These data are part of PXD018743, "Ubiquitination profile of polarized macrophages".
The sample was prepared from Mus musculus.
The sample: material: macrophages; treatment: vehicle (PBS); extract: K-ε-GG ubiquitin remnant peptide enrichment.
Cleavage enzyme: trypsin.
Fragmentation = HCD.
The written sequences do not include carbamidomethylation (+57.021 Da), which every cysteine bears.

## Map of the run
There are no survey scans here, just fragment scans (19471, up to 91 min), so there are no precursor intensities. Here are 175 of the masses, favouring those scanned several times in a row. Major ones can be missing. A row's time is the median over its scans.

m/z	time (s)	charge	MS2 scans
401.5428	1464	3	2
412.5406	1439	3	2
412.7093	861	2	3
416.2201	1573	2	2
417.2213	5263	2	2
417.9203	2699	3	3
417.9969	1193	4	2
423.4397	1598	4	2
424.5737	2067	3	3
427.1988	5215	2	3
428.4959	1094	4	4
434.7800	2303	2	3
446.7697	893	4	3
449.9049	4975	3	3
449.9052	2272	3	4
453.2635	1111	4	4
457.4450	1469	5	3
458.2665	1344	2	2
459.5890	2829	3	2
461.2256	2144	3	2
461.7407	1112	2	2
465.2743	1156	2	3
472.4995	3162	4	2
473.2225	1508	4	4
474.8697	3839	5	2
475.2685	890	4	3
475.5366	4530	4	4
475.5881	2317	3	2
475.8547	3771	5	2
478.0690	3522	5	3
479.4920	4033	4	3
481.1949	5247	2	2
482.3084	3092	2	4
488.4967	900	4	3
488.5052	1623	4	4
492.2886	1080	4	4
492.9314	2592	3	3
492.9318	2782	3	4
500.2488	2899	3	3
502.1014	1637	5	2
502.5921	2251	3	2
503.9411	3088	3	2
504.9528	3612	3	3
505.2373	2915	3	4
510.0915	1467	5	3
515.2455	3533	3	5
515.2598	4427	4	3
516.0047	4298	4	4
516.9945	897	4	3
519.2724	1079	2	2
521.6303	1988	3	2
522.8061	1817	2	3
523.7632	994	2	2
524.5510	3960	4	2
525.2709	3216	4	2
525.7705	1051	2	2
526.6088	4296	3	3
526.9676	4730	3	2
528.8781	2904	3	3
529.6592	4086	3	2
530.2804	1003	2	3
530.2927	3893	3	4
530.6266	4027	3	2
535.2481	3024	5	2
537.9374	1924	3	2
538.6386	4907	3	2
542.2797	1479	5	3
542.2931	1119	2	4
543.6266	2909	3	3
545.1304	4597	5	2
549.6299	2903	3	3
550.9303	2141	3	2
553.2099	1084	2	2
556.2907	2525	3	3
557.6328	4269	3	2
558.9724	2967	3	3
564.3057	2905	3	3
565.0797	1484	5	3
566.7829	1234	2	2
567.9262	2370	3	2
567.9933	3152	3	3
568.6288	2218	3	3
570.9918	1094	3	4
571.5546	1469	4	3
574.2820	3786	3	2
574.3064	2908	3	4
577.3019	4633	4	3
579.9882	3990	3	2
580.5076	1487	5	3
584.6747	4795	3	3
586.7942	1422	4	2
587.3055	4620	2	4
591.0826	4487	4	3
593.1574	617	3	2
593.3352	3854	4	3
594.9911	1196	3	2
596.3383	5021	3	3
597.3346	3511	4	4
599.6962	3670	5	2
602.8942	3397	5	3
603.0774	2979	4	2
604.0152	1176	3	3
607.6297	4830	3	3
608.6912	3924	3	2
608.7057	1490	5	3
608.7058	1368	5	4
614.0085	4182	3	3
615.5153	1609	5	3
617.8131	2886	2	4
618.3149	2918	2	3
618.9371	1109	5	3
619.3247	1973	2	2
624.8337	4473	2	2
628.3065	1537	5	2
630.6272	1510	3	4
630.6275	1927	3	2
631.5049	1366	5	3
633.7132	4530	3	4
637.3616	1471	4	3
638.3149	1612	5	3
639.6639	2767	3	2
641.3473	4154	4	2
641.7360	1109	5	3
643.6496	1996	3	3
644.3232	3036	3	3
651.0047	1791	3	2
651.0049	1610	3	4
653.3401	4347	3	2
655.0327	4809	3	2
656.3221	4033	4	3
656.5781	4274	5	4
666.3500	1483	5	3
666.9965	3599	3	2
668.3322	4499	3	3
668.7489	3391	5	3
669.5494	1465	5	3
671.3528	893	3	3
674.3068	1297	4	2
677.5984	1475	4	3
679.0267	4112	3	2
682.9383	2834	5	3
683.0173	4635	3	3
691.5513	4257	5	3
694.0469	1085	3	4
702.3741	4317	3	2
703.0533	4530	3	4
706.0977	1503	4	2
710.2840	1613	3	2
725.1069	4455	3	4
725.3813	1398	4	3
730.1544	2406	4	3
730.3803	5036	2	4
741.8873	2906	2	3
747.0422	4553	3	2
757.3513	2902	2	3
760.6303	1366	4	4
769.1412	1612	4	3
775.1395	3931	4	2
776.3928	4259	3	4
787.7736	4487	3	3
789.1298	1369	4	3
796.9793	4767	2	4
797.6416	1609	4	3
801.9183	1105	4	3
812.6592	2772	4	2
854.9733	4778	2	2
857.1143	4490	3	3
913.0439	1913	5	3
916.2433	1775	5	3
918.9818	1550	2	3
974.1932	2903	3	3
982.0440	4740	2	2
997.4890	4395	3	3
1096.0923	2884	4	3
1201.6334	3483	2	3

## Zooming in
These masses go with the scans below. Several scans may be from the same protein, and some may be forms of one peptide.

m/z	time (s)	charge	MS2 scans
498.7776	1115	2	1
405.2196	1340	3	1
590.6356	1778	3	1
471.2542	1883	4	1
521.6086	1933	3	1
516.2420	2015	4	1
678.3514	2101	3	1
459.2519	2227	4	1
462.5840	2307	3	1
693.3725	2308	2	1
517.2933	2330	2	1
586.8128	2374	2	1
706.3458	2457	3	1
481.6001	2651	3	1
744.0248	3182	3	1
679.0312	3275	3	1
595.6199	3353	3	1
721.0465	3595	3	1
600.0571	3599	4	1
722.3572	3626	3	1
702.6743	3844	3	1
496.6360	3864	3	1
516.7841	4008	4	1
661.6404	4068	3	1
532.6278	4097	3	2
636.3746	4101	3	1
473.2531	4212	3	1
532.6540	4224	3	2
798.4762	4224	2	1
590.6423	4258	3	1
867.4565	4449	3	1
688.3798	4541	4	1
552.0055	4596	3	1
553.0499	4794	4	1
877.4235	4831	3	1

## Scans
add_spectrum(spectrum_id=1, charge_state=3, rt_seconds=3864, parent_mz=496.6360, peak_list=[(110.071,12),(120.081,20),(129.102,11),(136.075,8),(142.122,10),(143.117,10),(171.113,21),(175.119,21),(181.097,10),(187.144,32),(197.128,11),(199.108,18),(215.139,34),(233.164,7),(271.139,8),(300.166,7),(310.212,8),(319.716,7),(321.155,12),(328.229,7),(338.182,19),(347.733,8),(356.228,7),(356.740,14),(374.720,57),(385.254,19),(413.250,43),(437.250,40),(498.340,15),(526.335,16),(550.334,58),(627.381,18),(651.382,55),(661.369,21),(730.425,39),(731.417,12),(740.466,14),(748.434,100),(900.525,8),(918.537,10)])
Ion assignments: 175.119 is y1 +R, 338.182 is y2 +Y, 437.250 is y3 +V, 550.334 is y4 +L, 651.382 is y5 +T, 748.434 is y6 +P, 374.720 is y6 2+, 918.537 is y8 +GI, 215.139 is b2 +LT, 627.381 is b5 +LK(gg)G, 740.466 is b6 +I, 321.155 is y2-NH3, 730.425 is y6-H2O, 900.525 is y8-H2O, 197.128 is b2-H2O, 310.212 is b3-H2O, 187.144 is a2, 143.117 is int. GI-CO, 171.113 is int. GI, 181.097 is int. PT-H2O, 199.108 is int. PT, 300.166 is int. K(gg)G, 356.228 is int. LK(gg), 413.250 is int. LK(gg)G, 526.335 is int. LK(gg)GI, 136.075 is imm(Y)
Call: LTLK(gg)GIPTLVYR
How sure: 0.99
Competing matches: n/a
From: E3 ubiquitin-protein ligase RNF213 (Rnf213, E9Q555)

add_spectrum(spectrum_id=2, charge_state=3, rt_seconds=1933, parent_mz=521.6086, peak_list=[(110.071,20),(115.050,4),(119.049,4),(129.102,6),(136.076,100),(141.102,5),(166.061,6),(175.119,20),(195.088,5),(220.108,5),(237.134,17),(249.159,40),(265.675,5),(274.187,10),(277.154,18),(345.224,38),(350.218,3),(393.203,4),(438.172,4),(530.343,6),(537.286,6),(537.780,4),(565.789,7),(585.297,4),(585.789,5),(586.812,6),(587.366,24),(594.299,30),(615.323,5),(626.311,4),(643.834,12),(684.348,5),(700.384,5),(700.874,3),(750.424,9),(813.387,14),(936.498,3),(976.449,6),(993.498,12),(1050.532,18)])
Ion assignments: 175.119 is y1 +R, 274.187 is y2 +V, 345.224 is y3 +A, 587.366 is y4 +K(gg), 750.424 is y5 +Y, 1050.532 is y8 +GNE, 594.299 is y9 2+ +H, 643.834 is y10 2+ +V, 277.154 is b2 +YL, 684.348 is b6, 813.387 is b7 +E, 976.449 is b8 +Y, 585.297 is y9-H2O 2+, 585.789 is y9-NH3 2+, 249.159 is a2, 195.088 is int. HG, 237.134 is int. VH, 350.218 is int. LVH, 438.172 is int. HGNE, 110.071 is imm(H), 136.076 is imm(Y)
Call: YLVHGNEYK(gg)AVR
How sure: 0.99
Competing matches: n/a
From: E3 ubiquitin-protein ligase RNF213 (Rnf213, E9Q555)

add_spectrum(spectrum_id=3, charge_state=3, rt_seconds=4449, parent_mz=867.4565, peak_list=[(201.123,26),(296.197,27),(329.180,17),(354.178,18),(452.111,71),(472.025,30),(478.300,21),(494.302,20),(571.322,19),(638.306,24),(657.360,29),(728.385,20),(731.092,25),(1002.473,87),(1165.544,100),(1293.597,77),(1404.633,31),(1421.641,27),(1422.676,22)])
Ion assignments: 494.302 is y4, 657.360 is y5 +Y, 1002.473 is y8 +DTE, 1165.544 is y9 +Y, 1293.597 is y10 +Q, 1421.641 is y11 +Q, 329.180 is b4, 571.322 is b5 +K(gg), 638.306 is y10-H2O 2+, 1404.633 is y11-NH3, 201.123 is int. LS, 296.197 is int. PVV
Call: GLASK(gg)PVVLSLQQYDTEYSFLK
How sure: 0.90
Competing matches: n/a
From: E3 ubiquitin-protein ligase RNF213 (Rnf213, E9Q555)

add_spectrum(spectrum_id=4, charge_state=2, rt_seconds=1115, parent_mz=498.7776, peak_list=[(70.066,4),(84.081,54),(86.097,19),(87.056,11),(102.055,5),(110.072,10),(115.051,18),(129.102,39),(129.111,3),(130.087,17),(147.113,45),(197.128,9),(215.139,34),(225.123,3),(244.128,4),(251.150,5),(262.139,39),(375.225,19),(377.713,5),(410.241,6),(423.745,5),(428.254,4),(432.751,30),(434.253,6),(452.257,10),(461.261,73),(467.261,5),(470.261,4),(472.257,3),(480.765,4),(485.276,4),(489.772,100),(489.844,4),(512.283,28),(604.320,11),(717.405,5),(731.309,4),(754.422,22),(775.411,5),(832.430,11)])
Ion assignments: 147.113 is y1 +K, 262.139 is y2 +D, 375.225 is y3 +L, 512.283 is y4 +H, 754.422 is y5 +K(gg), 377.713 is y5 2+, 434.253 is y6 2+ +L, 485.276 is b3 +ELK(gg), 129.102 is y1-H2O, 130.087 is y1-NH3, 244.128 is y2-H2O, 225.123 is b2-H2O, 467.261 is b3-H2O, 604.320 is b4-H2O, 717.405 is b5-H2O, 832.430 is b6-H2O, 102.055 is a1, 215.139 is a2, 489.772 is precursor-H2O 2+, 251.150 is int. HL, 84.081 is imm(K-NH3), 86.097 is imm(L/I), 110.072 is imm(H)
Call: ELK(gg)HLDK
How sure: 0.99
Competing matches: n/a
From: E3 ubiquitin-protein ligase RNF213 (Rnf213, E9Q555)

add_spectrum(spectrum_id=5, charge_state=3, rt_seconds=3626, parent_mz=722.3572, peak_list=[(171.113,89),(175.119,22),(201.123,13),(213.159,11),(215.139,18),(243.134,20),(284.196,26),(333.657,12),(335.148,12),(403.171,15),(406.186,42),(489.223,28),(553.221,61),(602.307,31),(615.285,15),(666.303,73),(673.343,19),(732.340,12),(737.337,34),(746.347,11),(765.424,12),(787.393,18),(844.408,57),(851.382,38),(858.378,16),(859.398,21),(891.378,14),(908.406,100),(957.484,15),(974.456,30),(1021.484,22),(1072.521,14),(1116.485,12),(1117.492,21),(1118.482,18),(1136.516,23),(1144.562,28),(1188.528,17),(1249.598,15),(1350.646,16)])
Ion assignments: 175.119 is y1 +R, 335.148 is y2 +C, 406.186 is y3 +A, 553.221 is y4 +M(ox), 666.303 is y5 +L, 333.657 is y5 2+, 737.337 is y6 +A, 851.382 is y7 +N, 908.406 is y8 +G, 1021.484 is y9 +I, 1136.516 is y10 +D, 1249.598 is y11 +L, 1350.646 is y12 +T, 171.113 is b2 +AV, 284.196 is b3 +L, 1144.562 is b9, 489.223 is y4-CH4SO, 602.307 is y5-CH4SO, 673.343 is y6-CH4SO, 844.408 is y8-CH4SO, 891.378 is y8-NH3, 1072.521 is y10-CH4SO, 213.159 is int. VL, 215.139 is int. TL, 243.134 is int. LE
Call: AVLECK(gg)TLDIGNALM(ox)ACR
How sure: 0.99
Competing matches: n/a
From: E3 ubiquitin-protein ligase RNF213 (Rnf213, E9Q555)

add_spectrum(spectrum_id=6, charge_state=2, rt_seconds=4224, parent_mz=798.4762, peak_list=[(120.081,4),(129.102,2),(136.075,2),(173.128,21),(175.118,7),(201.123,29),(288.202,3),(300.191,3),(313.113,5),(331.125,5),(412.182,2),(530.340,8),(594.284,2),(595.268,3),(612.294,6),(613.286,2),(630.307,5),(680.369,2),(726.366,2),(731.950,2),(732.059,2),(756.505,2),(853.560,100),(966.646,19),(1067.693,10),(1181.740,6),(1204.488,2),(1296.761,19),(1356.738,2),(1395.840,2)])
Ion assignments: 175.118 is y1 +R, 288.202 is y2 +I, 530.340 is y3 +K(gg), 756.505 is y5 +LL, 853.560 is y6 +P, 966.646 is y7 +L, 1067.693 is y8 +T, 1181.740 is y9 +N, 1296.761 is y10 +D, 1395.840 is y11 +V, 201.123 is b2 +SL, 300.191 is b3 +V, 630.307 is b6 +DNT, 612.294 is b6-H2O, 613.286 is b6-NH3, 726.366 is b7-NH3, 173.128 is a2, 313.113 is int. DNT-H2O, 331.125 is int. DNT
Call: SLVDNTLPLLK(gg)IR
How sure: 0.99
Competing matches: n/a
From: E3 ubiquitin-protein ligase RNF213 (Rnf213, E9Q555)

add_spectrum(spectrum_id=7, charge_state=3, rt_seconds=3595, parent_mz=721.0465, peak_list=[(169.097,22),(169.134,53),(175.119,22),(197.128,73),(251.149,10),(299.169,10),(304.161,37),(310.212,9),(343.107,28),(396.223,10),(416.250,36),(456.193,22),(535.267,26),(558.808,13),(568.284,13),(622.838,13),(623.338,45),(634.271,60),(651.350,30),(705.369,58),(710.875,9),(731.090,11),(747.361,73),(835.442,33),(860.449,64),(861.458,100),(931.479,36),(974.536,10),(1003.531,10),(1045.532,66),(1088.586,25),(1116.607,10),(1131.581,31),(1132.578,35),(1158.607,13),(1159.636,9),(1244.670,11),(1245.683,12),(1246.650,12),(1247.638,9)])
Ion assignments: 175.119 is y1 +R, 304.161 is y2 +E, 634.271 is y5 +SQD, 747.361 is y6 +I, 860.449 is y7 +L, 931.479 is y8 +A, 1045.532 is y9 +N, 1158.607 is y10 +I, 251.149 is b2 +HL, 835.442 is b6, 1003.531 is b8 +PA, 1116.607 is b9 +I, 558.808 is b9 2+, 651.350 is b11 2+ +NA, 169.097 is int. PA, 299.169 is int. AIN, 396.223 is int. NLPA
Call: HLDK(gg)NLPAINALISQDER
How sure: 0.99
Competing matches: n/a
From: E3 ubiquitin-protein ligase RNF213 (Rnf213, E9Q555)

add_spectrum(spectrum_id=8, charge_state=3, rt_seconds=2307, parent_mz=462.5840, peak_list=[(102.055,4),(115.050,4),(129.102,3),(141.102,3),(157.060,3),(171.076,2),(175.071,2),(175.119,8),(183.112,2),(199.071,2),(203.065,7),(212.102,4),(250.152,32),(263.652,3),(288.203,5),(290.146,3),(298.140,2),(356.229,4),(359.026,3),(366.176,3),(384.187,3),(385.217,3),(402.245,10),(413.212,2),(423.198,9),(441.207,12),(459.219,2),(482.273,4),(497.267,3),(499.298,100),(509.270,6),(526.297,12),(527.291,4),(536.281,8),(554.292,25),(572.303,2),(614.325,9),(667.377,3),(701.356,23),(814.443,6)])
Ion assignments: 175.119 is y1 +R, 288.203 is y2 +I, 402.245 is y3 +N, 499.298 is y4 +P, 250.152 is y4 2+, 614.325 is y5 +D, 701.356 is y6 +S, 814.443 is y7 +L, 459.219 is b3 +ESK(gg), 572.303 is b4 +I, 385.217 is y3-NH3, 482.273 is y4-NH3, 199.071 is b2-H2O, 441.207 is b3-H2O, 554.292 is b4-H2O, 667.377 is b5-H2O, 102.055 is a1, 175.071 is int. SD-CO, 203.065 is int. SD, 212.102 is int. PN, 356.229 is int. K(gg)I
Call: ESK(gg)ILSDPNIR
How sure: 0.99
Competing matches: n/a
From: E3 ubiquitin-protein ligase RNF213 (Rnf213, E9Q555)

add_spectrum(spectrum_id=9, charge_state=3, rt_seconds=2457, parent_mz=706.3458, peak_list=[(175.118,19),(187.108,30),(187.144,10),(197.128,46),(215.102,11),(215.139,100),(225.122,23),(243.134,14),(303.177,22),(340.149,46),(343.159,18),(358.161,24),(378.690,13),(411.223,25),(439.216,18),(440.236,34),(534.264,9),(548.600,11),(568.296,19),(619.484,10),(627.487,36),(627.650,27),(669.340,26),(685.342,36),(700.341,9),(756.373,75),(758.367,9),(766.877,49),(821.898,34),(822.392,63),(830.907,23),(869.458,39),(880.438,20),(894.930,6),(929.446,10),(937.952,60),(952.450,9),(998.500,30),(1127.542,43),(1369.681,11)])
Ion assignments: 175.118 is y1 +R, 303.177 is y2 +Q, 440.236 is y3 +H, 568.296 is y4 +Q, 669.340 is y5 +T, 756.373 is y6 +S, 378.690 is y6 2+, 869.458 is y7 +L, 998.500 is y8 +E, 1127.542 is y9 +E, 1369.681 is y10 +K(gg), 685.342 is y10 2+, 766.877 is y11 2+ +Y, 830.907 is y12 2+ +Q, 880.438 is y13 2+ +V, 937.952 is y14 2+ +D, 243.134 is b2 +EI, 358.161 is b3 +D, 758.367 is y11-NH3 2+, 821.898 is y12-H2O 2+, 822.392 is y12-NH3 2+, 929.446 is y14-NH3 2+, 225.122 is b2-H2O, 340.149 is b3-H2O, 439.216 is b4-H2O, 215.139 is a2, 700.341 is precursor-H2O 3+, 187.108 is int. DV-CO, 215.102 is int. DV, 343.159 is int. DVQ, 534.264 is int. QYK(gg)
Call: EIDVQYK(gg)EELSTQHQR
How sure: 0.99
Competing matches: n/a
From: E3 ubiquitin-protein ligase RNF213 (Rnf213, E9Q555)

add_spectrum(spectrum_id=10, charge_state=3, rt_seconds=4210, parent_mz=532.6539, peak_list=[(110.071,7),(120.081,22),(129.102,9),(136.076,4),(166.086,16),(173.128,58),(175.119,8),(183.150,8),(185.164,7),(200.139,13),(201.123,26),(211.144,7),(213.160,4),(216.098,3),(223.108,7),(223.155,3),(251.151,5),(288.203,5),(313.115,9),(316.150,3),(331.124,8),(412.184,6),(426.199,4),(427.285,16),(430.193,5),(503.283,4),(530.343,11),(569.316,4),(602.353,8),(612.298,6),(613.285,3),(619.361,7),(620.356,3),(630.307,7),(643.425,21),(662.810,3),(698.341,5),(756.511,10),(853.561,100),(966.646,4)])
Same neutral mass as scan 6, at another charge and at about the same time. Shared peaks include that scan's b2, b6, y1, y2, y3, y5, y6 and y7.
Ion assignments: 175.119 is y1 +R, 288.203 is y2 +I, 530.343 is y3 +K(gg), 643.425 is y4 +L, 756.511 is y5 +L, 853.561 is y6 +P, 427.285 is y6 2+, 966.646 is y7 +L, 201.123 is b2 +SL, 630.307 is b6, 612.298 is b6-H2O, 613.285 is b6-NH3, 173.128 is a2, 183.150 is int. LP-CO, 185.164 is int. LV-CO, 211.144 is int. LP, 213.160 is int. LV, 216.098 is int. NT, 313.115 is int. DNT-H2O, 331.124 is int. DNT, 430.193 is int. VDNT
Call: SLVDNTLPLLK(gg)IR
How sure: 0.99
Competing matches: n/a
From: E3 ubiquitin-protein ligase RNF213 (Rnf213, E9Q555)

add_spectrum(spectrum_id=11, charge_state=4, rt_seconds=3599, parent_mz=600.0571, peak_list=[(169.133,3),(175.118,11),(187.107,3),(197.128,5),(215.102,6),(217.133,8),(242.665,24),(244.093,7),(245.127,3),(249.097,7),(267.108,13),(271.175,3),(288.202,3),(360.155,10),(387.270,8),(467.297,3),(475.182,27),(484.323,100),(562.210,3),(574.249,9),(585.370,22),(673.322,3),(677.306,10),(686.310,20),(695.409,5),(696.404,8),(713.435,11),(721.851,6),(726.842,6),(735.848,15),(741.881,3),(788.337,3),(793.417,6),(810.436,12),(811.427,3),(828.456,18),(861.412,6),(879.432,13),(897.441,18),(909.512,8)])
Ion assignments: 175.118 is y1 +R, 288.202 is y2 +I, 387.270 is y3 +V, 484.323 is y4 +P, 242.665 is y4 2+, 585.370 is y5 +T, 713.435 is y6 +Q, 828.456 is y7 +D, 267.108 is b2 +EH, 897.441 is b7, 686.310 is b11 2+, 735.848 is b12 2+ +V, 271.175 is y2-NH3, 467.297 is y4-NH3, 696.404 is y6-NH3, 811.427 is y7-NH3, 909.512 is y8-H2O, 741.881 is y13-H2O 2+, 249.097 is b2-H2O, 879.432 is b7-H2O, 677.306 is b11-H2O 2+, 726.842 is b12-H2O 2+, 169.133 is int. PV-CO, 187.107 is int. DV-CO, 197.128 is int. PV, 215.102 is int. DV, 217.133 is int. PF-CO, 244.093 is int. DQ, 245.127 is int. PF, 360.155 is int. PFD, 475.182 is int. PFDD, 574.249 is int. PFDDV, 673.322 is int. PFDDVV
Call: EHTK(gg)SLSPFDDVVDQTPVIR
How sure: 0.99
Competing matches: n/a
From: E3 ubiquitin-protein ligase RNF213 (Rnf213, E9Q555)

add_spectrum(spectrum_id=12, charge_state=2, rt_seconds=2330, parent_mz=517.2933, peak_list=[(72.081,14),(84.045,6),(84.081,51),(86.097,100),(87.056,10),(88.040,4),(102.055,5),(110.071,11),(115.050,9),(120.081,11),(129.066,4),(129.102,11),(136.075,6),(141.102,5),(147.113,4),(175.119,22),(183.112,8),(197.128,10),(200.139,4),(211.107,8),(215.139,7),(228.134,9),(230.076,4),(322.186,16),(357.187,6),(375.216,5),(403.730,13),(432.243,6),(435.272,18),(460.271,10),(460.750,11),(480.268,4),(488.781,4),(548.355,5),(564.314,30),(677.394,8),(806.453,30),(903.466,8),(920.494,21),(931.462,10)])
Ion assignments: 175.119 is y1 +R, 322.186 is y2 +F, 435.272 is y3 +L, 564.314 is y4 +E, 806.453 is y5 +K(gg), 403.730 is y5 2+, 920.494 is y6 +N, 460.750 is y6 2+, 228.134 is b2 +LN, 903.466 is y6-NH3, 211.107 is b2-NH3, 200.139 is a2, 357.187 is int. NK(gg), 84.045 is imm(E-H2O), 86.097 is imm(L/I), 87.056 is imm(N), 102.055 is imm(E), 120.081 is imm(F)
Call: LNK(gg)ELFR
How sure: 0.99
Competing matches: n/a
From: E3 ubiquitin-protein ligase RNF213 (Rnf213, E9Q555)

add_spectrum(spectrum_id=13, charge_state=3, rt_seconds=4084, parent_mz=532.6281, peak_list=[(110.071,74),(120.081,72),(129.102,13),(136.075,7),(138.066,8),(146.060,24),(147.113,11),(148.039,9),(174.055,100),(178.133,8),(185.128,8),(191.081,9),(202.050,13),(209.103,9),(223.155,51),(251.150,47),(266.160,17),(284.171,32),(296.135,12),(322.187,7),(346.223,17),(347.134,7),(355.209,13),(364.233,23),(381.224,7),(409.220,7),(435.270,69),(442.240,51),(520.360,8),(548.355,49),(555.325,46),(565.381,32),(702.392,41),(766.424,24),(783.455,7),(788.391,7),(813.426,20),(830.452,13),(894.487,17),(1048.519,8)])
Ion assignments: 147.113 is y1 +K, 284.171 is y2 +H, 355.209 is y3 +A, 442.240 is y4 +S, 555.325 is y5 +L, 702.392 is y6 +F, 830.452 is y7 +Q, 1048.519 is y8 +W(diox), 251.150 is b2 +HI, 364.233 is b3 +I, 435.270 is b4 +A, 548.355 is b5 +L, 766.424 is b6 +W(diox), 894.487 is b7 +Q, 129.102 is y1-H2O, 266.160 is y2-H2O, 813.426 is y7-NH3, 346.223 is b3-H2O, 223.155 is a2, 520.360 is a5, 185.128 is int. IA, 209.103 is int. AH, 296.135 is int. SAH, 347.134 is int. W(diox)Q, 409.220 is int. LSAH, 110.071 is imm(H), 120.081 is imm(F)
Call: HIIALW(diox)QFLSAHK
How sure: 0.90
Competing matches: n/a
From: E3 ubiquitin-protein ligase RNF213 (Rnf213, E9Q555)

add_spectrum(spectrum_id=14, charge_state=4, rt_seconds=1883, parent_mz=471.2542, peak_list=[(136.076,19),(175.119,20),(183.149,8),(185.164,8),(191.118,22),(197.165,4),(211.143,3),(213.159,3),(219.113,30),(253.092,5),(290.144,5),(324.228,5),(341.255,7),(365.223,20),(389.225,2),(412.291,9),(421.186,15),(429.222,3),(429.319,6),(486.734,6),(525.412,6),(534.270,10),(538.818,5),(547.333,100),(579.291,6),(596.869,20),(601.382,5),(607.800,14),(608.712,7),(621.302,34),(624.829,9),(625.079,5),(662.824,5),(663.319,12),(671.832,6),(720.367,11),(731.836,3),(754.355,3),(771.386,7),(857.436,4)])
Ion assignments: 175.119 is y1 +R, 290.144 is y2 +D, 421.186 is y3 +M, 534.270 is y4 +L, 621.302 is y5 +S, 720.367 is y6 +V, 857.436 is y7 +H, 429.222 is y7 2+, 486.734 is y8 2+ +D, 607.800 is y9 2+ +K(gg), 671.832 is y10 2+ +Q, 771.386 is y12 2+ +AQ, 341.255 is b3 +KVI, 412.291 is b4 +A, 662.824 is y10-H2O 2+, 663.319 is y10-NH3 2+, 211.143 is b2-NH3, 324.228 is b3-NH3
Call: KVIAQQK(gg)DHVSLMDR
How sure: 0.99
Competing matches: n/a
From: E3 ubiquitin-protein ligase RNF213 (Rnf213, E9Q555)

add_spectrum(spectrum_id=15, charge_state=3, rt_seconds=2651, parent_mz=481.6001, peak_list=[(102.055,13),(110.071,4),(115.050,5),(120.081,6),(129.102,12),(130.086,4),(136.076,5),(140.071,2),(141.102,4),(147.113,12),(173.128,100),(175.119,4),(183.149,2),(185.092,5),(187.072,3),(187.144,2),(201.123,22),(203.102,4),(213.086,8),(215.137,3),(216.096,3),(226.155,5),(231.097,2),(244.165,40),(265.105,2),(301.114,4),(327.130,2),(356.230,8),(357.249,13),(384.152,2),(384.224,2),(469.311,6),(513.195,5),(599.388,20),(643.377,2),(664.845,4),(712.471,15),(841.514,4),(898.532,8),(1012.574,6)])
Ion assignments: 147.113 is y1 +K, 244.165 is y2 +P, 357.249 is y3 +L, 599.388 is y4 +K(gg), 712.471 is y5 +I, 841.514 is y6 +E, 898.532 is y7 +G, 1012.574 is y8 +N, 201.123 is b2 +SL, 129.102 is y1-H2O, 130.086 is y1-NH3, 226.155 is y2-H2O, 173.128 is a2, 187.072 is int. GE, 203.102 is int. ET-CO, 213.086 is int. ET-H2O, 216.096 is int. TN, 231.097 is int. ET, 301.114 is int. NGE, 356.230 is int. IK(gg), 469.311 is int. IK(gg)L, 102.055 is imm(E)
Call: SLETNGEIK(gg)LPK
How sure: 0.99
Competing matches: n/a
From: E3 ubiquitin-protein ligase RNF213 (Rnf213, E9Q555)

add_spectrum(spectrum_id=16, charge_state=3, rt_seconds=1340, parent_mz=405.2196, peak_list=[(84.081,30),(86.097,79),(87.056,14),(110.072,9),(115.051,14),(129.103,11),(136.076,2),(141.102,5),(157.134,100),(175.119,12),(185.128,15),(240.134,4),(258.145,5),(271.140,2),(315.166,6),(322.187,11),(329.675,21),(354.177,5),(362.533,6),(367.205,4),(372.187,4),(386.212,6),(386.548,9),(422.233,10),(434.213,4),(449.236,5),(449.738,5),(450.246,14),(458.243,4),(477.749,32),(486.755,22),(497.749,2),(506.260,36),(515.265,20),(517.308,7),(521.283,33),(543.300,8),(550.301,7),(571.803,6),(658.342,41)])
Ion assignments: 175.119 is y1 +R, 322.187 is y2 +F, 450.246 is y3 +Q, 521.283 is y4 +A, 658.342 is y5 +H, 329.675 is y5 2+, 515.265 is y7 2+ +EK(gg), 571.803 is y8 2+ +I, 185.128 is b2 +AI, 506.260 is y7-H2O 2+, 157.134 is a2, 354.177 is int. EK(gg)-H2O, 372.187 is int. EK(gg), 86.097 is imm(L/I), 110.072 is imm(H)
Call: AIEK(gg)HAQFR
How sure: 0.99
Competing matches: n/a
From: E3 ubiquitin-protein ligase RNF213 (Rnf213, E9Q555)

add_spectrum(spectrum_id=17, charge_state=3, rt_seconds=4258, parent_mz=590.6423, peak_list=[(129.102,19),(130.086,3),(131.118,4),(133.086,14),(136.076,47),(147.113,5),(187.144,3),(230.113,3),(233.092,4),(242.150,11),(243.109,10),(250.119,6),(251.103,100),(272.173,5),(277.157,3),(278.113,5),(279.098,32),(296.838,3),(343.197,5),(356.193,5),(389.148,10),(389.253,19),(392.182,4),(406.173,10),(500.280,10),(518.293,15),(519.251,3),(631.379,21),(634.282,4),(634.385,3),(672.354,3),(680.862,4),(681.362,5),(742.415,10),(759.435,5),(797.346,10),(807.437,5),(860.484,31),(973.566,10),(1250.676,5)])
Ion assignments: 147.113 is y1 +K, 389.253 is y2 +K(gg), 518.293 is y3 +E, 631.379 is y4 +L, 759.435 is y5 +Q, 860.484 is y6 +T, 973.566 is y7 +L, 1250.676 is y9 +NY, 279.098 is b2 +DY, 392.182 is b3 +I, 634.282 is b5 +QN, 797.346 is b6 +Y, 129.102 is y1-H2O, 130.086 is y1-NH3, 500.280 is y3-H2O, 742.415 is y5-NH3, 680.862 is y10-H2O 2+, 681.362 is y10-NH3 2+, 251.103 is a2, 230.113 is int. TQ, 242.150 is int. IQ, 243.109 is int. QN, 250.119 is int. NY-CO, 277.157 is int. YI, 278.113 is int. NY, 343.197 is int. LTQ, 356.193 is int. IQN, 406.173 is int. QNY, 136.076 is imm(Y)
Call: DYIQNYLTQLEK(gg)K
How sure: 0.99
Competing matches: n/a
From: E3 ubiquitin-protein ligase RNF213 (Rnf213, E9Q555)

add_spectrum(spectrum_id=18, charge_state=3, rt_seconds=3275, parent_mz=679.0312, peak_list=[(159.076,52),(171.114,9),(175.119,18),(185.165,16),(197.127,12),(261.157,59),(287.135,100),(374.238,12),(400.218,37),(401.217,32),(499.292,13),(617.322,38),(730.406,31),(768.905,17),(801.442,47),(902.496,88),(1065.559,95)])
Ion assignments: 261.157 is y2 +NK, 374.238 is y3 +I, 617.322 is y5 +NE, 730.406 is y6 +I, 801.442 is y7 +A, 902.496 is y8 +T, 1065.559 is y9 +Y, 768.905 is y13 2+, 159.076 is b2 +SA, 287.135 is b3 +Q, 400.218 is b4 +L, 499.292 is b5 +V, 171.114 is int. VA, 401.217 is int. SAK(gg)
Call: SAQLVASAK(gg)YTAINEINK
How sure: 0.99
Competing matches: n/a
From: E3 ubiquitin-protein ligase RNF213 (Rnf213, E9Q555)

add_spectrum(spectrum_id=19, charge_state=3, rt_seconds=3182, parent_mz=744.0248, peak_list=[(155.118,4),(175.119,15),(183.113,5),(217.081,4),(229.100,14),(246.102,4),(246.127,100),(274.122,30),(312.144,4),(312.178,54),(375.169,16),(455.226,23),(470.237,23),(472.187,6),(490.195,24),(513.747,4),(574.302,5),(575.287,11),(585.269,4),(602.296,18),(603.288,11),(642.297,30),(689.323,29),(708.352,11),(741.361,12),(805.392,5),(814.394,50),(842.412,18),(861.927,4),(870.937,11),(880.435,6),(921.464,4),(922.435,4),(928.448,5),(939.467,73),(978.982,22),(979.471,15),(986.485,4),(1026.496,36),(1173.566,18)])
Ion assignments: 175.119 is y1 +R, 312.178 is y2 +H, 642.297 is y5 +SQD, 741.361 is y6 +V, 842.412 is y7 +T, 939.467 is y8 +P, 470.237 is y8 2+, 1026.496 is y9 +S, 513.747 is y9 2+, 1173.566 is y10 +F, 708.352 is y11 2+ +K(gg), 814.394 is y13 2+ +PD, 870.937 is y14 2+ +L, 928.448 is y15 2+ +D, 978.982 is y16 2+ +T, 274.122 is b2 +CL, 375.169 is b3 +T, 490.195 is b4 +D, 603.288 is b5 +L, 921.464 is y8-H2O, 922.435 is y8-NH3, 805.392 is y13-H2O 2+, 861.927 is y14-H2O 2+, 472.187 is b4-H2O, 585.269 is b5-H2O, 246.127 is a2, 575.287 is a5, 217.081 is int. TD, 455.226 is int. PDK(gg), 574.302 is int. K(gg)FSP, 602.296 is int. PDK(gg)F, 689.323 is int. PDK(gg)FS
Call: CLTDLPDK(gg)FSPTVSQDHR
How sure: 0.99
Competing matches: n/a
From: E3 ubiquitin-protein ligase RNF213 (Rnf213, E9Q555)

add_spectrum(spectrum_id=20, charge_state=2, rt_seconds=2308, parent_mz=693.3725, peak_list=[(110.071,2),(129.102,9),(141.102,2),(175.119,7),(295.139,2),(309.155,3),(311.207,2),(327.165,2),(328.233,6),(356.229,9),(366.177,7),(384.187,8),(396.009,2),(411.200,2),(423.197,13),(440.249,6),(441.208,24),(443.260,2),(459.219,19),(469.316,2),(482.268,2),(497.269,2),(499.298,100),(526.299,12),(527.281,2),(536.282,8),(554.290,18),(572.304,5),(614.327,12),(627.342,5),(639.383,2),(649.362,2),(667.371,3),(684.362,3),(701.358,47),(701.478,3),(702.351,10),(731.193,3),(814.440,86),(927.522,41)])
Same neutral mass as scan 8, at another charge and at about the same time. Recurring here: that scan's b3, b4, y1, y4, y5, y6 and y7.
Ion assignments: 175.119 is y1 +R, 499.298 is y4 +PNI, 614.327 is y5 +D, 701.358 is y6 +S, 814.440 is y7 +L, 927.522 is y8 +I, 459.219 is b3 +ESK(gg), 572.304 is b4 +I, 482.268 is y4-NH3, 441.208 is b3-H2O, 554.290 is b4-H2O, 667.371 is b5-H2O, 684.362 is precursor-H2O 2+, 328.233 is int. K(gg)I-CO, 356.229 is int. K(gg)I, 443.260 is int. SK(gg)I, 469.316 is int. K(gg)IL
Call: ESK(gg)ILSDPNIR
How sure: 0.99
Competing matches: n/a
From: E3 ubiquitin-protein ligase RNF213 (Rnf213, E9Q555)

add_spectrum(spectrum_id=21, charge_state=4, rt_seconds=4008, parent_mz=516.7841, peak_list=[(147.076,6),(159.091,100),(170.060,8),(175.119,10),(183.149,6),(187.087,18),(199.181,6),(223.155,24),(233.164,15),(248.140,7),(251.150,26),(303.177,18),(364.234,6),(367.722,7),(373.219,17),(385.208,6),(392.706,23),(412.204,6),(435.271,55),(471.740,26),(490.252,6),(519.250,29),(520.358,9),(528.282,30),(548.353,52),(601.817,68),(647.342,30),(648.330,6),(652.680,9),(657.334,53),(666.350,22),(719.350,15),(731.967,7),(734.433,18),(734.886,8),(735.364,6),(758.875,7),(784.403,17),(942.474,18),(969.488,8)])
Against scan 13, the neutral mass is about 468.24 Da heavier. Recurring here: that scan's b2, b3, b4 and b5.
Ion assignments: 175.119 is y1 +R, 303.177 is y2 +Q, 519.250 is y4 +SE, 647.342 is y5 +K, 784.403 is y6 +H, 392.706 is y6 2+, 942.474 is y8 +SA, 471.740 is y8 2+, 528.282 is y9 2+ +L, 601.817 is y10 2+ +F, 251.150 is b2 +HI, 364.234 is b3 +I, 435.271 is b4 +A, 548.353 is b5 +L, 734.433 is b6 +W, 367.722 is b6 2+, 657.334 is y11-NH3 2+, 223.155 is a2, 520.358 is a5, 159.091 is imm(W)
Call: HIIALWQFLSAHKSEQR
How sure: 0.99
Competing matches: n/a
From: E3 ubiquitin-protein ligase RNF213 (Rnf213, E9Q555)

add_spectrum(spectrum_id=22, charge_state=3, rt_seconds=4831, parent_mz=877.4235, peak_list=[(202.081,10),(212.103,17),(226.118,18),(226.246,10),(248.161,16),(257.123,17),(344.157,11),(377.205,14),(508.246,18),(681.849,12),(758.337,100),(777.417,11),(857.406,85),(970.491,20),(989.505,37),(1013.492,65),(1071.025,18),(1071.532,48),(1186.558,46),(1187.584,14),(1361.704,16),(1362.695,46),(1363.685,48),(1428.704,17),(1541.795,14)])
Ion assignments: 248.161 is y2 +TK, 377.205 is y3 +E, 508.246 is y4 +M, 758.337 is y6 +SY, 857.406 is y7 +V, 970.491 is y8 +L, 1071.532 is y9 +T, 1186.558 is y10 +D, 1428.704 is y11 +K(gg), 1541.795 is y12 +L, 1013.492 is y16 2+, 1187.584 is y19 2+ +SFN, 257.123 is b3 +AAN, 344.157 is b4 +S, 202.081 is int. NS, 212.103 is int. NP
Call: AANSFNPNWSLK(gg)DTLVSYMETK
How sure: 0.99
Competing matches: n/a
From: E3 ubiquitin-protein ligase RNF213 (Rnf213, E9Q555)

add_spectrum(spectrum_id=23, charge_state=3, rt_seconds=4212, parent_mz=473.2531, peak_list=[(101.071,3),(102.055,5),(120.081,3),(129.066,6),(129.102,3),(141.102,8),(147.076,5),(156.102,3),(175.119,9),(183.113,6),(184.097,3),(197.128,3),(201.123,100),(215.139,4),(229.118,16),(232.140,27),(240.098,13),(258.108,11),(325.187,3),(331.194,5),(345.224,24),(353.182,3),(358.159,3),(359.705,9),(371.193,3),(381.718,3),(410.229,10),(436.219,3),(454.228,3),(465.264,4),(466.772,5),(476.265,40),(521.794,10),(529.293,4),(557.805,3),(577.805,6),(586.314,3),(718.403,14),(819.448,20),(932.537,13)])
Ion assignments: 175.119 is y1 +R, 232.140 is y2 +G, 345.224 is y3 +L, 476.265 is y4 +M, 718.403 is y5 +K(gg), 359.705 is y5 2+, 819.448 is y6 +T, 410.229 is y6 2+, 932.537 is y7 +L, 466.772 is y7 2+, 229.118 is b2 +DL, 358.159 is b3 +E, 521.794 is y8-H2O 2+, 586.314 is y9-H2O 2+, 201.123 is a2, 197.128 is int. LT-H2O, 215.139 is int. LT, 240.098 is int. EQ-H2O, 258.108 is int. EQ, 353.182 is int. LEQ-H2O, 371.193 is int. LEQ, 101.071 is imm(Q), 102.055 is imm(E)
Call: DLEQLTK(gg)MLGR
How sure: 0.99
Competing matches: n/a
From: E3 ubiquitin-protein ligase RNF213 (Rnf213, E9Q555)

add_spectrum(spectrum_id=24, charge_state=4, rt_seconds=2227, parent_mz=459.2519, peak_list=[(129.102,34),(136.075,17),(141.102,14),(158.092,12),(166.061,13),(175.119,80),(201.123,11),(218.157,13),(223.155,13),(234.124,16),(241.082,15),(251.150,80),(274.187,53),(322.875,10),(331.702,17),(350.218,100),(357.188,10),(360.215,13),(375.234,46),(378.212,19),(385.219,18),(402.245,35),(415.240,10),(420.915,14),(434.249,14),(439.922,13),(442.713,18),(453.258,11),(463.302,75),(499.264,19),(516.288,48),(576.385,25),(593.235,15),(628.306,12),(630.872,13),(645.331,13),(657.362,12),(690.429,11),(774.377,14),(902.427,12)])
Ion assignments: 175.119 is y1 +R, 274.187 is y2 +V, 402.245 is y3 +Q, 516.288 is y4 +N, 645.331 is y5 +E, 774.377 is y6 +E, 902.427 is y7 +Q, 251.150 is b2 +LH, 350.218 is b3 +V, 463.302 is b4 +L, 576.385 is b5 +L, 690.429 is b6 +N, 158.092 is y1-NH3, 385.219 is y3-NH3, 499.264 is y4-NH3, 628.306 is y5-NH3, 442.713 is y7-H2O 2+, 223.155 is a2, 357.188 is int. NK(gg)
Call: LHVLLNK(gg)QEENQVR
How sure: 0.99
Competing matches: n/a
From: E3 ubiquitin-protein ligase RNF213 (Rnf213, E9Q555)

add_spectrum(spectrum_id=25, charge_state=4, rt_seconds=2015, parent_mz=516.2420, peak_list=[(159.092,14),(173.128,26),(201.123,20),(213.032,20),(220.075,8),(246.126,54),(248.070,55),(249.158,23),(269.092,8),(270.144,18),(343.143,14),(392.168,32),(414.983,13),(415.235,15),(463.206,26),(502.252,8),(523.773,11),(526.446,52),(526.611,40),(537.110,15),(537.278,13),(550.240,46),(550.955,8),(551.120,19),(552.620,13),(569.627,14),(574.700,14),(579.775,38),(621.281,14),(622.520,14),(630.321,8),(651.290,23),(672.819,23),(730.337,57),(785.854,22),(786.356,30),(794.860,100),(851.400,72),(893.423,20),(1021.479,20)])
Ion assignments: 392.168 is y3 +GCR, 463.206 is y4 +A, 550.240 is y5 +S, 651.290 is y6 +T, 893.423 is y7 +K(gg), 1021.479 is y8 +Q, 579.775 is y9 2+ +H, 672.819 is y11 2+ +SV, 730.337 is y12 2+ +D, 794.860 is y13 2+ +E, 851.400 is y14 2+ +L, 621.281 is y15 3+ +C, 201.123 is b2 +IS, 785.854 is y13-H2O 2+, 786.356 is y13-NH3 2+, 343.143 is b3-H2O, 173.128 is a2, 220.075 is int. SC-CO, 248.070 is int. SC
Call: ISCLEDSVHQK(gg)TSAGCR
How sure: 0.99
Competing matches: n/a
From: E3 ubiquitin-protein ligase RNF213 (Rnf213, E9Q555)

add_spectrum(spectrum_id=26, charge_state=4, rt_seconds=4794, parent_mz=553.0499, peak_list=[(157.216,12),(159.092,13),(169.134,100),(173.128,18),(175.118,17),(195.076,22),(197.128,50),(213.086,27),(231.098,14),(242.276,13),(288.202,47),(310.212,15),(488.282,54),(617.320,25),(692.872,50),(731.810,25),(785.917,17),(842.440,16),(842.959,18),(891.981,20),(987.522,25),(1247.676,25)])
Ion assignments: 175.118 is y1 +R, 288.202 is y2 +L, 488.282 is y4 +AE, 617.320 is y5 +E, 987.522 is y7 +QK(gg), 1247.676 is y9 +FL, 692.872 is y10 2+ +H, 785.917 is y11 2+ +W, 842.440 is y12 2+ +L, 891.981 is y13 2+ +V, 231.098 is b2 +ET, 213.086 is b2-H2O, 169.134 is int. VP-CO, 197.128 is int. VP, 310.212 is int. PVL, 159.092 is imm(W)
Call: ETVPVLWHFLQK(gg)EAELR
How sure: 0.99
Competing matches: n/a
From: E3 ubiquitin-protein ligase RNF213 (Rnf213, E9Q555)

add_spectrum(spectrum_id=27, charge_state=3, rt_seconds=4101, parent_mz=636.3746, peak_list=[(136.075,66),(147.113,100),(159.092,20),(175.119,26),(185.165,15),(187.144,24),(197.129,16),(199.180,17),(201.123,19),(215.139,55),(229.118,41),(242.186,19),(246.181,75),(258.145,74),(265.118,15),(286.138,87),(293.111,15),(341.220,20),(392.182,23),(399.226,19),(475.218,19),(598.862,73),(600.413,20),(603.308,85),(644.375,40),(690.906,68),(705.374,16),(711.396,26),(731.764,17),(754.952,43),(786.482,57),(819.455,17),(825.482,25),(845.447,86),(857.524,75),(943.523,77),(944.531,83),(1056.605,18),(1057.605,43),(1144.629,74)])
Ion assignments: 147.113 is y1 +K, 246.181 is y2 +V, 600.413 is y5 +LQL, 786.482 is y6 +W, 857.524 is y7 +A, 598.862 is y9 2+ +PK(gg), 690.906 is y11 2+ +PS, 754.952 is y12 2+ +K, 286.138 is b3 +GDL, 399.226 is b4 +L, 711.396 is b7 +KPS, 258.145 is a3, 201.123 is int. DL-CO, 229.118 is int. DL, 242.186 is int. LK, 341.220 is int. QLV, 159.092 is imm(W)
Call: GDLLKPSPK(gg)AWLQLVK
How sure: 0.99
Competing matches: n/a
From: E3 ubiquitin-protein ligase RNF213 (Rnf213, E9Q555)

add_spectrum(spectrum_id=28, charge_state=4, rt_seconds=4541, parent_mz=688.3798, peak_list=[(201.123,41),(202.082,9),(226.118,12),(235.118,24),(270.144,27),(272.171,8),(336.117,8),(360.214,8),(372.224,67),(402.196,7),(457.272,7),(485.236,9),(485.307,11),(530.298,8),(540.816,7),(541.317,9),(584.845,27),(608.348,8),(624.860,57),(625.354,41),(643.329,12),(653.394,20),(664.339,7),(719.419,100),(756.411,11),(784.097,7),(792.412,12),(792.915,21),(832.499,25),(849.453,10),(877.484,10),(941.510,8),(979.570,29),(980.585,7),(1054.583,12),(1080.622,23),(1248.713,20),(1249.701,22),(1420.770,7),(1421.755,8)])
Ion assignments: 372.224 is y3 +PQK, 485.307 is y4 +L, 719.419 is y6 +PH, 360.214 is y6 2+, 832.499 is y7 +L, 979.570 is y8 +F, 1080.622 is y9 +T, 540.816 is y9 2+, 1248.713 is y11 +PA, 624.860 is y11 2+, 1420.770 is y13 +GD, 792.412 is y14 2+ +Y, 201.123 is b2 +IS, 402.196 is b4 +SN, 941.510 is b8, 1054.583 is b9 +I, 270.144 is b3-H2O, 202.082 is int. SN, 226.118 is int. PQ, 235.118 is int. PH, 336.117 is int. YGD, 530.298 is int. PATFL, 653.394 is int. PVTK(gg)I, 541.317 is y9 2+ isotope, 792.915 is y14 2+ isotope
Call: ISSNPVTK(gg)IIYGDPATFLPHLPQK
How sure: 0.99
Competing matches: n/a
From: E3 ubiquitin-protein ligase RNF213 (Rnf213, E9Q555)

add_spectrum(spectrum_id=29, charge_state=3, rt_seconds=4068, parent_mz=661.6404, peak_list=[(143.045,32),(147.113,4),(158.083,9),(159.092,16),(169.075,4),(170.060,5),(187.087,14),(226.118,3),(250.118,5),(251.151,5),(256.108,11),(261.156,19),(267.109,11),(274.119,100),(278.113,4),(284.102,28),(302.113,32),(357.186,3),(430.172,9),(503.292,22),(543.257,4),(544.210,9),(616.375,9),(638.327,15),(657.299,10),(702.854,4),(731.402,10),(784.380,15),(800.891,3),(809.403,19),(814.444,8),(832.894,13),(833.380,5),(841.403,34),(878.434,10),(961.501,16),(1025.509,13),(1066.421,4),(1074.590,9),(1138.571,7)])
Ion assignments: 147.113 is y1 +K, 261.156 is y2 +N, 503.292 is y3 +K(gg), 616.375 is y4 +I, 731.402 is y5 +D, 878.434 is y6 +M(ox), 1025.509 is y7 +F, 1138.571 is y8 +L, 638.327 is y9 2+ +H, 702.854 is y10 2+ +E, 784.380 is y11 2+ +Y, 841.403 is y12 2+ +N, 302.113 is b2 +DW, 814.444 is y6-CH4SO, 961.501 is y7-CH4SO, 1074.590 is y8-CH4SO, 809.403 is y12-CH4SO 2+, 832.894 is y12-NH3 2+, 284.102 is b2-H2O, 274.119 is a2, 250.118 is int. NY-CO, 251.151 is int. HL, 267.109 is int. EH, 278.113 is int. NY, 357.186 is int. K(gg)N, 430.172 is int. YEH, 543.257 is int. YEHL, 544.210 is int. NYEH, 159.092 is imm(W)
Call: DWNYEHLFM(ox)DIK(gg)NK
How sure: 0.98
Competing matches: n/a
From: E3 ubiquitin-protein ligase RNF213 (Rnf213, E9Q555)

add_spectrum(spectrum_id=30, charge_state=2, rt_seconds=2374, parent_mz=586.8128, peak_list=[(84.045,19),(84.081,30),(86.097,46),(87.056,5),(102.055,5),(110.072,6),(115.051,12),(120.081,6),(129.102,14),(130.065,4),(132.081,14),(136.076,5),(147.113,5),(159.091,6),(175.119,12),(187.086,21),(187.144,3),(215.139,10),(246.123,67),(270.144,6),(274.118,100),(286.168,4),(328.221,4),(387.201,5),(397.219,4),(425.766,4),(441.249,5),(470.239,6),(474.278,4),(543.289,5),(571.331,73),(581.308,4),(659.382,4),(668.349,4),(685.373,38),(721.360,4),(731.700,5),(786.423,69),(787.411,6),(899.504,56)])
Ion assignments: 175.119 is y1 +R, 474.278 is y3 +GK(gg), 571.331 is y4 +P, 286.168 is y4 2+, 685.373 is y5 +N, 786.423 is y6 +T, 899.504 is y7 +L, 274.118 is b2 +SW, 387.201 is b3 +L, 668.349 is y5-NH3, 441.249 is y7-H2O 2+, 470.239 is b4-H2O, 246.123 is a2, 187.144 is int. LT-CO, 215.139 is int. LT, 397.219 is int. PGK(gg), 86.097 is imm(L/I), 87.056 is imm(N), 159.091 is imm(W)
Call: SWLTNPGK(gg)R
How sure: 0.99
Competing matches: n/a
From: E3 ubiquitin-protein ligase RNF213 (Rnf213, E9Q555)

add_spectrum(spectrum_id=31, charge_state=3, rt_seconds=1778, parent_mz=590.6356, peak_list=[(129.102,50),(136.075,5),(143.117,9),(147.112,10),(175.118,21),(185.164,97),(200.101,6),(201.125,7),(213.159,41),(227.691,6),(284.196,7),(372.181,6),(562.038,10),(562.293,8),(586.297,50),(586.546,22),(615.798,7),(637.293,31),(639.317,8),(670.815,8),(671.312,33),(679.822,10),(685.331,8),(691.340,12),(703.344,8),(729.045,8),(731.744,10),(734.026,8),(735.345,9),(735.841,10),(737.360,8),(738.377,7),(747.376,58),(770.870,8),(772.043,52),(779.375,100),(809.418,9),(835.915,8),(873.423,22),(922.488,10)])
Ion assignments: 175.118 is y1 +R, 637.293 is y5, 873.423 is y7 +HV, 615.798 is y9 2+ +K(gg)D, 679.822 is y10 2+ +Q, 779.375 is y12 2+ +AQ, 835.915 is y13 2+ +I, 213.159 is b2 +VI, 284.196 is b3 +A, 670.815 is y10-H2O 2+, 671.312 is y10-NH3 2+, 735.345 is y11-NH3 2+, 747.376 is y12-CH4SO 2+, 185.164 is a2, 200.101 is int. AQ, 201.125 is int. SL, 735.841 is y11-NH3 2+ isotope
Call: VIAQQK(gg)DHVSLM(ox)DR
How sure: 0.99
Competing matches: n/a
From: E3 ubiquitin-protein ligase RNF213 (Rnf213, E9Q555)

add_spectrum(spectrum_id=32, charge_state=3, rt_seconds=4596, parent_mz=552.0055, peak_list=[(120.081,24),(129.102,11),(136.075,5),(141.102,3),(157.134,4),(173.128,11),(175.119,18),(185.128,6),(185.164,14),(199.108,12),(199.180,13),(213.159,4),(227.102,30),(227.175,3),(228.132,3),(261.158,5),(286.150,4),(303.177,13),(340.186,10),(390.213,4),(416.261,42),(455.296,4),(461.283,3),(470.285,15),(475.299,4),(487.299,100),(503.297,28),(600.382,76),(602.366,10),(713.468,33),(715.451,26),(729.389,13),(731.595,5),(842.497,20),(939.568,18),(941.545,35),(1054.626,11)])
Ion assignments: 175.119 is y1 +R, 303.177 is y2 +Q, 416.261 is y3 +L, 487.299 is y4 +A, 600.382 is y5 +L, 713.468 is y6 +I, 842.497 is y7 +E, 939.568 is y8 +P, 470.285 is y8 2+, 213.159 is b2 +LV, 455.296 is b3 +K(gg), 602.366 is b4 +F, 715.451 is b5 +L, 941.545 is b7 +PE, 1054.626 is b8 +I, 286.150 is y2-NH3, 461.283 is y8-H2O 2+, 185.164 is a2, 157.134 is int. LA-CO, 185.128 is int. LA, 199.108 is int. PE-CO, 199.180 is int. IL-CO, 227.102 is int. PE, 227.175 is int. IL, 261.158 is int. FL, 340.186 is int. LPE, 390.213 is int. K(gg)F, 503.297 is int. K(gg)FL, 120.081 is imm(F)
Call: LVK(gg)FLPEILALQR
How sure: 0.99
Competing matches: n/a
From: E3 ubiquitin-protein ligase RNF213 (Rnf213, E9Q555)

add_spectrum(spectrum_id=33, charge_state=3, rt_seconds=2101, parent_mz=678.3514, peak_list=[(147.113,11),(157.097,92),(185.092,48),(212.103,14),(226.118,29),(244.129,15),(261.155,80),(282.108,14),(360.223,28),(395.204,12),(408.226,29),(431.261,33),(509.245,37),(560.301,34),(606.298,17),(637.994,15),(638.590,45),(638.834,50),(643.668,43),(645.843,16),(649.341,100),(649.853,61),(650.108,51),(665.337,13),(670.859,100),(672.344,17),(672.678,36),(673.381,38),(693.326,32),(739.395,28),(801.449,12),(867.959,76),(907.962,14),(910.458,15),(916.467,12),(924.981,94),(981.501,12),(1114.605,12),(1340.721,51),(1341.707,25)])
Ion assignments: 147.113 is y1 +K, 261.155 is y2 +N, 360.223 is y3 +V, 431.261 is y4 +A, 560.301 is y5 +E, 673.381 is y6 +L, 801.449 is y7 +Q, 1114.605 is y9 +AK(gg), 1340.721 is y11 +PE, 670.859 is y11 2+, 739.395 is y12 2+ +H, 867.959 is y15 2+ +GSL, 924.981 is y16 2+ +N, 649.341 is y17 3+ +P, 185.092 is b2 +SP, 693.326 is b7, 244.129 is y2-NH3, 916.467 is y16-NH3 2+, 282.108 is b3-NH3, 157.097 is a2, 665.337 is a7, 672.344 is precursor-H2O 3+, 672.678 is precursor-NH3 3+, 212.103 is int. PN, 395.204 is int. GSLH, 606.298 is int. PNGSLH
Call: SPNGSLHPEAK(gg)QLEAVNK
How sure: 0.99
Competing matches: n/a
From: E3 ubiquitin-protein ligase RNF213 (Rnf213, E9Q555)

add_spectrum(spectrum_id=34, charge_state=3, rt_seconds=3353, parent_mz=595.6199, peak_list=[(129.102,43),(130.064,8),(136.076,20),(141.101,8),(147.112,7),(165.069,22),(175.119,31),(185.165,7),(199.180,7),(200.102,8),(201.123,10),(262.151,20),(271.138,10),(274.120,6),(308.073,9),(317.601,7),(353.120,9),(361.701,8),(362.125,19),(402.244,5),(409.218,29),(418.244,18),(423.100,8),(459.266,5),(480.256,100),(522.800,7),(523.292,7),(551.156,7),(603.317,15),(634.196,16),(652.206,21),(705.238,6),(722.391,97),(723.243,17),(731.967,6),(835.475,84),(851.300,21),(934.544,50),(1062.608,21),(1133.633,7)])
Ion assignments: 175.119 is y1 +R, 262.151 is y2 +S, 409.218 is y3 +F, 480.256 is y4 +A, 722.391 is y5 +K(gg), 361.701 is y5 2+, 835.475 is y6 +L, 418.244 is y6 2+, 934.544 is y7 +V, 1062.608 is y8 +Q, 1133.633 is y9 +A, 308.073 is b2 +M(ox)C, 423.100 is b3 +D, 551.156 is b4 +Q, 652.206 is b5 +T, 723.243 is b6 +A, 851.300 is b7 +Q, 459.266 is y7-NH3 2+, 522.800 is y8-H2O 2+, 523.292 is y8-NH3 2+, 634.196 is b5-H2O, 705.238 is b6-H2O, 200.102 is int. AQ
Call: M(ox)CDQTAQVLK(gg)AFSR
How sure: 0.99
Competing matches: n/a
From: E3 ubiquitin-protein ligase RNF213 (Rnf213, E9Q555)

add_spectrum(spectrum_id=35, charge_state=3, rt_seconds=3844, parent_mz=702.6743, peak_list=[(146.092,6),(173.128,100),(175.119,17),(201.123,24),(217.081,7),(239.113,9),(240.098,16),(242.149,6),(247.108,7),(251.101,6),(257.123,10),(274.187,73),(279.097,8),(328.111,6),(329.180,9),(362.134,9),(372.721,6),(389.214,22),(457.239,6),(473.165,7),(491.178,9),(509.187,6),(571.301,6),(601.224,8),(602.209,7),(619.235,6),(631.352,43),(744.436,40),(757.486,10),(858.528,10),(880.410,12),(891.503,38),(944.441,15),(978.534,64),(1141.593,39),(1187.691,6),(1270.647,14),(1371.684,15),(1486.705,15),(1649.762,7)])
Ion assignments: 175.119 is y1 +R, 274.187 is y2 +V, 389.214 is y3 +D, 631.352 is y4 +K(gg), 744.436 is y5 +L, 372.721 is y5 2+, 891.503 is y6 +F, 978.534 is y7 +S, 1141.593 is y8 +Y, 571.301 is y8 2+, 1270.647 is y9 +E, 1371.684 is y10 +T, 1486.705 is y11 +D, 1649.762 is y12 +Y, 201.123 is b2 +SL, 329.180 is b3 +Q, 457.239 is b4 +Q, 880.410 is y13-H2O 2+, 944.441 is y14-H2O 2+, 173.128 is a2, 217.081 is int. DT, 242.149 is int. LQ, 251.101 is int. YS, 257.123 is int. QQ, 279.097 is int. YD, 509.187 is int. YDTE
Call: SLQQYDTEYSFLK(gg)DVR
How sure: 0.99
Competing matches: n/a
From: E3 ubiquitin-protein ligase RNF213 (Rnf213, E9Q555)

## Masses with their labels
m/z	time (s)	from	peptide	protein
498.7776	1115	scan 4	ELK(gg)HLDK	Rnf213
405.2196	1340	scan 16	AIEK(gg)HAQFR	Rnf213
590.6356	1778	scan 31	VIAQQK(gg)DHVSLM(ox)DR	Rnf213
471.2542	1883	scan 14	KVIAQQK(gg)DHVSLMDR	Rnf213
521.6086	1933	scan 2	YLVHGNEYK(gg)AVR	Rnf213
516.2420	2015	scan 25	ISCLEDSVHQK(gg)TSAGCR	Rnf213
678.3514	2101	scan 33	SPNGSLHPEAK(gg)QLEAVNK	Rnf213
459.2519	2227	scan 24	LHVLLNK(gg)QEENQVR	Rnf213
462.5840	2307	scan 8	ESK(gg)ILSDPNIR	Rnf213
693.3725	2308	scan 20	ESK(gg)ILSDPNIR	Rnf213
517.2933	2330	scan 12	LNK(gg)ELFR	Rnf213
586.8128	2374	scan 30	SWLTNPGK(gg)R	Rnf213
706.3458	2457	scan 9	EIDVQYK(gg)EELSTQHQR	Rnf213
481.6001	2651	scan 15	SLETNGEIK(gg)LPK	Rnf213
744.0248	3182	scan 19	CLTDLPDK(gg)FSPTVSQDHR	Rnf213
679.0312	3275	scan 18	SAQLVASAK(gg)YTAINEINK	Rnf213
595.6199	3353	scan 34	M(ox)CDQTAQVLK(gg)AFSR	Rnf213
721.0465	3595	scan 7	HLDK(gg)NLPAINALISQDER	Rnf213
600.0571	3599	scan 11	EHTK(gg)SLSPFDDVVDQTPVIR	Rnf213
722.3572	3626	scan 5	AVLECK(gg)TLDIGNALM(ox)ACR	Rnf213
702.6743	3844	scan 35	SLQQYDTEYSFLK(gg)DVR	Rnf213
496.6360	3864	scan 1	LTLK(gg)GIPTLVYR	Rnf213
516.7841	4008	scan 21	HIIALWQFLSAHKSEQR	Rnf213
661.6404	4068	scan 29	DWNYEHLFM(ox)DIK(gg)NK	Rnf213
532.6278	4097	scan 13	HIIALW(diox)QFLSAHK	Rnf213
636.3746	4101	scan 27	GDLLKPSPK(gg)AWLQLVK	Rnf213
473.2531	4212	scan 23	DLEQLTK(gg)MLGR	Rnf213
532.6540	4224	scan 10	SLVDNTLPLLK(gg)IR	Rnf213
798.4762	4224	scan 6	SLVDNTLPLLK(gg)IR	Rnf213
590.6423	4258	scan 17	DYIQNYLTQLEK(gg)K	Rnf213
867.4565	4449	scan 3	GLASK(gg)PVVLSLQQYDTEYSFLK	Rnf213
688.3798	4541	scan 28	ISSNPVTK(gg)IIYGDPATFLPHLPQK	Rnf213
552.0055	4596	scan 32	LVK(gg)FLPEILALQR	Rnf213
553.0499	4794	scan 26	ETVPVLWHFLQK(gg)EAELR	Rnf213
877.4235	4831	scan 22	AANSFNPNWSLK(gg)DTLVSYMETK	Rnf213

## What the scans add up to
- Scans 1, 2, 3, 4, 5, 6, 7, 8, 9, 10, 11, 12, 13, 14, 15, 16, 17, 18, 19, 20, 21, 22, 23, 24, 25, 26, 27, 28, 29, 30, 31, 32, 33, 34 and 35: 33 peptides of E3 ubiquitin-protein ligase RNF213 (Rnf213, E9Q555). These scans cover residues 3298-3331, 3346-3363, 3531-3544, 3822-3837, 3985-4002, 4004-4012, 4062-4081, 4098-4110, 4125-4141, 4258-4284, 4290-4307, 4331-4348, 4352-4362, 4367-4379, 4570-4580, 4631-4675, 4706-4735, 4785-4796, 4914-4925, 4927-4940, 4999-5012, 5017-5033, 5036-5058 and 5089-5110 of its 5148 residues.